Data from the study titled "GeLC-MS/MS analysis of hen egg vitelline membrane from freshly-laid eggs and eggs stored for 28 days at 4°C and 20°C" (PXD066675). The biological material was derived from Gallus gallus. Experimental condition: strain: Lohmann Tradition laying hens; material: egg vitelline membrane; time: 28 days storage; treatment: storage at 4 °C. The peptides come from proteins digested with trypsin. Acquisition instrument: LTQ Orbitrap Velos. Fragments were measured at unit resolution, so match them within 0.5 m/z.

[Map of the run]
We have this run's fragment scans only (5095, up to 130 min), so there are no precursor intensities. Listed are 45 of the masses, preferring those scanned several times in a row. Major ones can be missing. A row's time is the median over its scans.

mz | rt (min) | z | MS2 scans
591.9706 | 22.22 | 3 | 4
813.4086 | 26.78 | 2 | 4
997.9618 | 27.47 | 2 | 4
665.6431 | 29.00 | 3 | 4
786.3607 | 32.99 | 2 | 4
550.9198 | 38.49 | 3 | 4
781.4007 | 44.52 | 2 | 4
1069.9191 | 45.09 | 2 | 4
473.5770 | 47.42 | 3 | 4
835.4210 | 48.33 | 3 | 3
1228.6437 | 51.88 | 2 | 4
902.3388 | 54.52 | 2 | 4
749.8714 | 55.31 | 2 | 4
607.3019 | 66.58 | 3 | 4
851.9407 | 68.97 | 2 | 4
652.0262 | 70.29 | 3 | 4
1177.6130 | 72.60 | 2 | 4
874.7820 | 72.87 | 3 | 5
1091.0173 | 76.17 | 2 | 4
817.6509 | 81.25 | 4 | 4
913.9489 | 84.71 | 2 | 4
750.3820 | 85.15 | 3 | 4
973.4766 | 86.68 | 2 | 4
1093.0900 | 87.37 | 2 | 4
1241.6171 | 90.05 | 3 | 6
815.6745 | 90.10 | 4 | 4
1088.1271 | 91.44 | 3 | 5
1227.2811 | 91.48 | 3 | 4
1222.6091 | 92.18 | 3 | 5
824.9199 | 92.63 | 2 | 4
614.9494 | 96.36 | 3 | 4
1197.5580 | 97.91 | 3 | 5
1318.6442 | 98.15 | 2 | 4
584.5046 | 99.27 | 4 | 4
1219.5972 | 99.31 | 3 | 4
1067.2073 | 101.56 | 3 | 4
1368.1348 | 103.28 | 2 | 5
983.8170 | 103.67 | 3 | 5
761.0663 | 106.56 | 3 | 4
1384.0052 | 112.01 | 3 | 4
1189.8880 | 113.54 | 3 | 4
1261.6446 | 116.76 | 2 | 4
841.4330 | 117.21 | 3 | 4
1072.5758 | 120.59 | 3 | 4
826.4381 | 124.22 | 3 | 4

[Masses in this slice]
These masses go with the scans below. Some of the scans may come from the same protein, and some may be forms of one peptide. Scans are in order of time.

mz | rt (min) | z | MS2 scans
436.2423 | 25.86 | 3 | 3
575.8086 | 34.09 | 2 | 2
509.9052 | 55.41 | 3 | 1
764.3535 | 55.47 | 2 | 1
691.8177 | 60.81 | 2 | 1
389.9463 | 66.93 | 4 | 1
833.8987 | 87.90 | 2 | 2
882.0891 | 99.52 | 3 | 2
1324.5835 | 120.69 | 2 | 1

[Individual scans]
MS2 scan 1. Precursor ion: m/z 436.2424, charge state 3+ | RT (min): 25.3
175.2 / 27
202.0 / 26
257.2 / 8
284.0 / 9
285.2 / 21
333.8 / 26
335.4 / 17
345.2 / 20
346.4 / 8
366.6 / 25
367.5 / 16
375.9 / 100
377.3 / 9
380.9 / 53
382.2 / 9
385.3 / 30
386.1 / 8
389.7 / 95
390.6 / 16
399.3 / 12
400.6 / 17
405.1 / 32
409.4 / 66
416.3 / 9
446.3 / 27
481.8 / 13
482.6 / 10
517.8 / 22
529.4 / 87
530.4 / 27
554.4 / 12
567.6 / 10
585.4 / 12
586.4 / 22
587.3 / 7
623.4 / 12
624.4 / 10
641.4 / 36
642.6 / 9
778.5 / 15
Match: RWGPGSHLAAVR (prob. 0.99)
From: Ovocleidin-17 (Q9PRS8)
Fragment matches:
| m/z | ion |
|---|---|
| 175.2 | y(1) |
| 257.2 | y(2)-NH3 |
| 333.8 | y(6)^2 |
| 345.2 | y(3) |
| 377.3 | y(7)^2 |
| 380.9 | b(7)-H2O^2 |
| 382.2 | b(3)-H2O |
| 389.7 | b(7)^2 |
| 399.3 | y(4)-NH3 |
| 416.3 | y(4) |
| 446.3 | b(8)^2 |
| 481.8 | b(9)^2 |
| 529.4 | y(5) |
| 530.4 | y(5)+i |
| 554.4 | b(5) |
| 623.4 | b(6)-H2O |
| 641.4 | b(6) |
| 642.6 | b(6)+i |
| 778.5 | b(7) |

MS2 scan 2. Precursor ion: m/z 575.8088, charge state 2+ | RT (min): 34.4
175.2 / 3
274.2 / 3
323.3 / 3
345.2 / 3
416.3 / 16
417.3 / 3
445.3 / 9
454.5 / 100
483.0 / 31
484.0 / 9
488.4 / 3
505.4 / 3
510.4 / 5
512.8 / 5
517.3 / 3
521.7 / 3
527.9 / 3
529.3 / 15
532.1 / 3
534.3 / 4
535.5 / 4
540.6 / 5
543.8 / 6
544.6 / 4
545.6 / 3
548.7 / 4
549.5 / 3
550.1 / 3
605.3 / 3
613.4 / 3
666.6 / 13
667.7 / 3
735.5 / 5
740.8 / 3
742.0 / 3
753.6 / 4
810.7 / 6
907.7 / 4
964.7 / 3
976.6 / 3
Relative to scan 1, this peptide measures about 156.10 Da lighter. The peaks in common include scan 1's y(1), y(3), y(4) and y(5).
Match: WGPGSHLAAVR (prob. 0.99)
From: Ovocleidin-17 (Q9PRS8)
Fragment matches:
| m/z | ion |
|---|---|
| 175.2 | y(1) |
| 274.2 | y(2) |
| 323.3 | b(3)-H2O |
| 345.2 | y(3) |
| 416.3 | y(4) |
| 417.3 | y(4)+i |
| 445.3 | y(9)-H2O^2 |
| 454.5 | y(9)^2 |
| 483.0 | y(10)^2 |
| 529.3 | y(5) |
| 666.6 | y(6) |
| 667.7 | y(6)+i |
| 753.6 | y(7) |
| 810.7 | y(8) |
| 907.7 | y(9) |
| 964.7 | y(10) |
| 976.6 | b(10) |

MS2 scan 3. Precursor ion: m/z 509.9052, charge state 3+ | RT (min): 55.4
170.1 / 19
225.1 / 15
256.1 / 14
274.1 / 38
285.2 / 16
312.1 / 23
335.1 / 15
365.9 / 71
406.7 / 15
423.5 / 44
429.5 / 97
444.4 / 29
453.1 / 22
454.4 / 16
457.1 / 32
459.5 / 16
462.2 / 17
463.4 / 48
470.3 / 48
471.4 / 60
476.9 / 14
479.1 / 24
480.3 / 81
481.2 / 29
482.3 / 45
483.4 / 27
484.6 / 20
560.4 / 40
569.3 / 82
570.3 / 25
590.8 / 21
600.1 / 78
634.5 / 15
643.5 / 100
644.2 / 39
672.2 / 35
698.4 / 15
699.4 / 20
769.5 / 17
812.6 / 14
Match: ELSWSRAESFC[+57.0215]R (prob. 0.99)
From: Ovocleidin-17 (Q9PRS8)
Fragment matches:
| m/z | ion |
|---|---|
| 225.1 | b(2)-H2O |
| 285.2 | y(4)^2 |
| 312.1 | b(3)-H2O |
| 335.1 | y(2) |
| 406.7 | b(7)-H2O^2 |
| 429.5 | y(10)^3 |
| 454.4 | y(7)-H2O^2 |
| 463.4 | y(7)^2 |
| 471.4 | b(8)-H2O^2 |
| 480.3 | b(8)^2 |
| 482.3 | y(3) |
| 569.3 | y(4) |
| 570.3 | y(4)+i |
| 590.8 | y(9)-H2O^2 |
| 600.1 | y(9)^2 |
| 643.5 | y(10)^2 |
| 698.4 | y(5) |
| 769.5 | y(6) |

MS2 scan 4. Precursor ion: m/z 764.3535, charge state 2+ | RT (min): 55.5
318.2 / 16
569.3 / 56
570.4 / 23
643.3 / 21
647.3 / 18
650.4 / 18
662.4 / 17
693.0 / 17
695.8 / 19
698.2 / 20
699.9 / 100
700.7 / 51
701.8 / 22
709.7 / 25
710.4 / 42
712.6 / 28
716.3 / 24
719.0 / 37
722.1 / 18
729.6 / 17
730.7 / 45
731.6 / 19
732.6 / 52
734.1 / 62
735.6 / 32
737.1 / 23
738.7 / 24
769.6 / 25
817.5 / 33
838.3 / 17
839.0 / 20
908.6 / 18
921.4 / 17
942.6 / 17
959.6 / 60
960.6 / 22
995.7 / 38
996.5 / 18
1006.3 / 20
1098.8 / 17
Same neutral mass as scan 3, in a different charge state and at about the same time. Shared peaks include that scan's y(4), y(5), y(6) and y(10)^2.
Match: ELSWSRAESFC[+57.0215]R (prob. 0.90)
From: Ovocleidin-17 (Q9PRS8)
Fragment matches:
| m/z | ion |
|---|---|
| 318.2 | y(2)-NH3 |
| 569.3 | y(4) |
| 570.4 | y(4)+i |
| 643.3 | y(10)^2 |
| 698.2 | y(5) |
| 699.9 | y(11)^2 |
| 769.6 | y(6) |
| 942.6 | b(8)-NH3 |
| 959.6 | b(8) |
| 960.6 | b(8)+i |

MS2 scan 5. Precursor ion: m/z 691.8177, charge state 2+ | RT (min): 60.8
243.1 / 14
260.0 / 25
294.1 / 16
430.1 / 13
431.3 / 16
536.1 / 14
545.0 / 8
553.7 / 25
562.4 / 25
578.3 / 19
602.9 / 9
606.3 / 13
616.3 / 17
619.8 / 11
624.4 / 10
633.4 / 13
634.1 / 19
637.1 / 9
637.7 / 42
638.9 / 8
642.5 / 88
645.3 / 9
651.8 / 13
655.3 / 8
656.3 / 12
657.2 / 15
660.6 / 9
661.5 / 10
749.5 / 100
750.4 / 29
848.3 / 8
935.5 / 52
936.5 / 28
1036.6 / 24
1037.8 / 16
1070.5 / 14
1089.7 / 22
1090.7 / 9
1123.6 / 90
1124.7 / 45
Match: VC[+57.0215]STWGNFHFK (prob. 0.99)
From: VWFD domain-containing protein (MUC5ACL, A0A8V0ZNE4)
Fragment matches:
| m/z | ion |
|---|---|
| 260.0 | b(2) |
| 294.1 | y(2) |
| 430.1 | b(4)-H2O |
| 431.3 | y(3) |
| 562.4 | y(9)^2 |
| 578.3 | y(4) |
| 606.3 | a(5) |
| 616.3 | b(5)-H2O |
| 634.1 | b(5) |
| 642.5 | y(10)^2 |
| 749.5 | y(6) |
| 750.4 | y(6)+i |
| 935.5 | y(7) |
| 936.5 | y(7)+i |
| 1036.6 | y(8) |
| 1089.7 | b(9) |
| 1090.7 | b(9)+i |
| 1123.6 | y(9) |
| 1124.7 | y(9)+i |

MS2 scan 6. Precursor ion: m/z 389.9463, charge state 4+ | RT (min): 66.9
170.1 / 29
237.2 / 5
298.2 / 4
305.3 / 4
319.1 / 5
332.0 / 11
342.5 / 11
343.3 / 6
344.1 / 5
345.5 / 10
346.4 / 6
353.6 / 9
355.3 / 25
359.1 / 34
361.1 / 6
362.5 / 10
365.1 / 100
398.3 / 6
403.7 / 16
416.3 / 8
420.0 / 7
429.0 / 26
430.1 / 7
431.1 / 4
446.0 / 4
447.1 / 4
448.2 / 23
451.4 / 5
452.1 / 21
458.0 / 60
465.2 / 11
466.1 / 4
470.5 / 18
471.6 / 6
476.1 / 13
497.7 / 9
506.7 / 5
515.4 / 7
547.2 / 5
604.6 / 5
Match: WYDVHFPTLHNK (prob. 0.99)
From: VWFD domain-containing protein (MUC5ACL, A0A8V0ZNE4)
Fragment matches:
| m/z | ion |
|---|---|
| 332.0 | b(2)-H2O or y(8)^3 |
| 355.3 | y(6)^2 |
| 359.1 | y(9)-H2O^3 |
| 365.1 | y(9)^3 |
| 398.3 | y(3) |
| 429.0 | y(7)^2 |
| 458.0 | y(11)^3 |
| 465.2 | b(3) |
| 466.1 | b(3)+i |
| 497.7 | y(8)^2 |
| 604.6 | y(10)^2 |

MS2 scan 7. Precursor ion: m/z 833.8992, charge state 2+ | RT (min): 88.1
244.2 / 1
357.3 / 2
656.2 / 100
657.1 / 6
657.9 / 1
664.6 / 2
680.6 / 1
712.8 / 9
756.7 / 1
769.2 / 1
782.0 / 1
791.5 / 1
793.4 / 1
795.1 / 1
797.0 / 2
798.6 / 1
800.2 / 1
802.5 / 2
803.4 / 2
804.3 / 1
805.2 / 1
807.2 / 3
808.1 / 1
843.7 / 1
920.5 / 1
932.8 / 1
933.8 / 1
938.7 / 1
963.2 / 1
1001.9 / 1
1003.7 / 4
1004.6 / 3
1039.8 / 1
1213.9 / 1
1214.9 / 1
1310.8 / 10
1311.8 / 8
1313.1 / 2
Match: DQLPPIC[+57.0215]YNYEVR (prob. 0.99)
From: VWFD domain-containing protein (MUC5ACL, A0A8V0ZNE4)
Fragment matches:
| m/z | ion |
|---|---|
| 357.3 | b(3) |
| 656.2 | y(10)^2 |
| 712.8 | y(11)^2 |
| 1003.7 | y(7) |
| 1004.6 | y(7)+i |
| 1310.8 | y(10) |
| 1311.8 | y(10)+i |

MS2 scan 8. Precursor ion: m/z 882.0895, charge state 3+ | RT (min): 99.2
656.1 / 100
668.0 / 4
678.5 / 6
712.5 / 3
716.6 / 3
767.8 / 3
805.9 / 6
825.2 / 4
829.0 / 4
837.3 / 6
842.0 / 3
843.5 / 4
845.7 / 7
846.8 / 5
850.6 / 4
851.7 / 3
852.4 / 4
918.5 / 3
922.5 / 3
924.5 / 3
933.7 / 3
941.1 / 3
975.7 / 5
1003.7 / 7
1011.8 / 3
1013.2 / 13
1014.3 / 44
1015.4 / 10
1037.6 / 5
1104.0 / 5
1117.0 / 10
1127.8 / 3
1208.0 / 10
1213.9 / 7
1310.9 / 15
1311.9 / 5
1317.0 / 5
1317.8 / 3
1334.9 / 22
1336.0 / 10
Against scan 7, this peptide measures about 977.46 Da heavier. The peaks in common include scan 7's y(7), y(10) and y(10)^2. Shifted by that mass: that scan's b(3) to 1334.9 (b(11) here).
Match: EGLIC[+57.0215]YNKDQLPPIC[+57.0215]YNYEVR (prob. 0.90)
From: VWFD domain-containing protein (MUC5ACL, A0A8V0ZNE4)
Fragment matches:
| m/z | ion |
|---|---|
| 656.1 | y(10)^2 |
| 668.0 | b(11)^2 |
| 716.6 | b(12)^2 |
| 843.5 | y(6) |
| 850.6 | b(7) |
| 1003.7 | y(7) |
| 1117.0 | y(17)^2 |
| 1213.9 | y(9) |
| 1310.9 | y(10) |
| 1311.9 | y(10)+i |
| 1334.9 | b(11) |
| 1336.0 | b(11)+i |

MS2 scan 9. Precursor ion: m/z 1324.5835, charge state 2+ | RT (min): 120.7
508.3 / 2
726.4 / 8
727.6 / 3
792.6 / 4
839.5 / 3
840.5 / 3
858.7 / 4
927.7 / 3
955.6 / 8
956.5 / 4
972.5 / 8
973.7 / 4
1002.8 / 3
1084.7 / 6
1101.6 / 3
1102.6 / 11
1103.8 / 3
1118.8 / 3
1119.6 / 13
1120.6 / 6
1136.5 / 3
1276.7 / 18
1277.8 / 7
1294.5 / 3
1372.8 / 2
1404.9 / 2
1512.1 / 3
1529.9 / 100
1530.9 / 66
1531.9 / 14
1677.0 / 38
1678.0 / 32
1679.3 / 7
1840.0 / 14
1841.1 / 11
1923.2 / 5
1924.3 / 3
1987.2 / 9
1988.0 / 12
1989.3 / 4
Match: NFDGDIFYFPGVC[+57.0215]NYIFASNC[+57.0215]K (prob. 0.90)
From: VWFD domain-containing protein (MUC5ACL, A0A8V0ZNE4)
Fragment matches:
| m/z | ion |
|---|---|
| 508.3 | y(4) |
| 726.4 | y(6) |
| 727.6 | y(6)+i |
| 792.6 | b(7)-NH3 |
| 839.5 | y(7) |
| 955.6 | b(8)-NH3 |
| 956.5 | b(8)-NH3+i |
| 972.5 | b(8) |
| 973.7 | b(8)+i |
| 1002.8 | y(8) |
| 1101.6 | b(9)-H2O |
| 1102.6 | b(9)-NH3 |
| 1103.8 | b(9)-NH3+i |
| 1119.6 | b(9) |
| 1120.6 | b(9)+i |
| 1276.7 | y(10) |
| 1277.8 | y(10)+i |
| 1372.8 | b(12) |
| 1512.1 | y(13)-H2O |
| 1529.9 | y(13) |
| 1530.9 | y(13)+i |
| 1677.0 | y(14) |
| 1678.0 | y(14)+i |
| 1840.0 | y(15) |
| 1841.1 | y(15)+i |
| 1923.2 | b(16) |
| 1924.3 | b(16)+i |
| 1987.2 | y(16) |
| 1988.0 | y(16)+i |

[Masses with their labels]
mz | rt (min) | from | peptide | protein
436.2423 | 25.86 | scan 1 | RWGPGSHLAAVR | Ovocleidin-17 (Q9PRS8)
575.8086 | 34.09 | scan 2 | WGPGSHLAAVR | Ovocleidin-17 (Q9PRS8)
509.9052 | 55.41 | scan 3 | ELSWSRAESFC[+57.0215]R | Ovocleidin-17 (Q9PRS8)
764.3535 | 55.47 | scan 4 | ELSWSRAESFC[+57.0215]R | Ovocleidin-17 (Q9PRS8)
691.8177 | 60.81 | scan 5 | VC[+57.0215]STWGNFHFK | MUC5ACL
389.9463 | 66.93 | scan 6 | WYDVHFPTLHNK | MUC5ACL
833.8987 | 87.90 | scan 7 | DQLPPIC[+57.0215]YNYEVR | MUC5ACL
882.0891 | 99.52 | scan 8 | EGLIC[+57.0215]YNKDQLPPIC[+57.0215]YNYEVR | MUC5ACL
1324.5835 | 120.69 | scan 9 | NFDGDIFYFPGVC[+57.0215]NYIFASNC[+57.0215]K | MUC5ACL

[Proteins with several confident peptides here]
- Scans 1, 2, 3 and 4: 3 peptides of Ovocleidin-17 (Q9PRS8). These scans cover residues 23-46 of its 142 residues.
- Scans 5, 6, 7, 8 and 9: 5 peptides of VWFD domain-containing protein (MUC5ACL, A0A8V0ZNE4). These scans cover residues 82-114, 1537-1548 and 1746-1766 of its 2139 residues.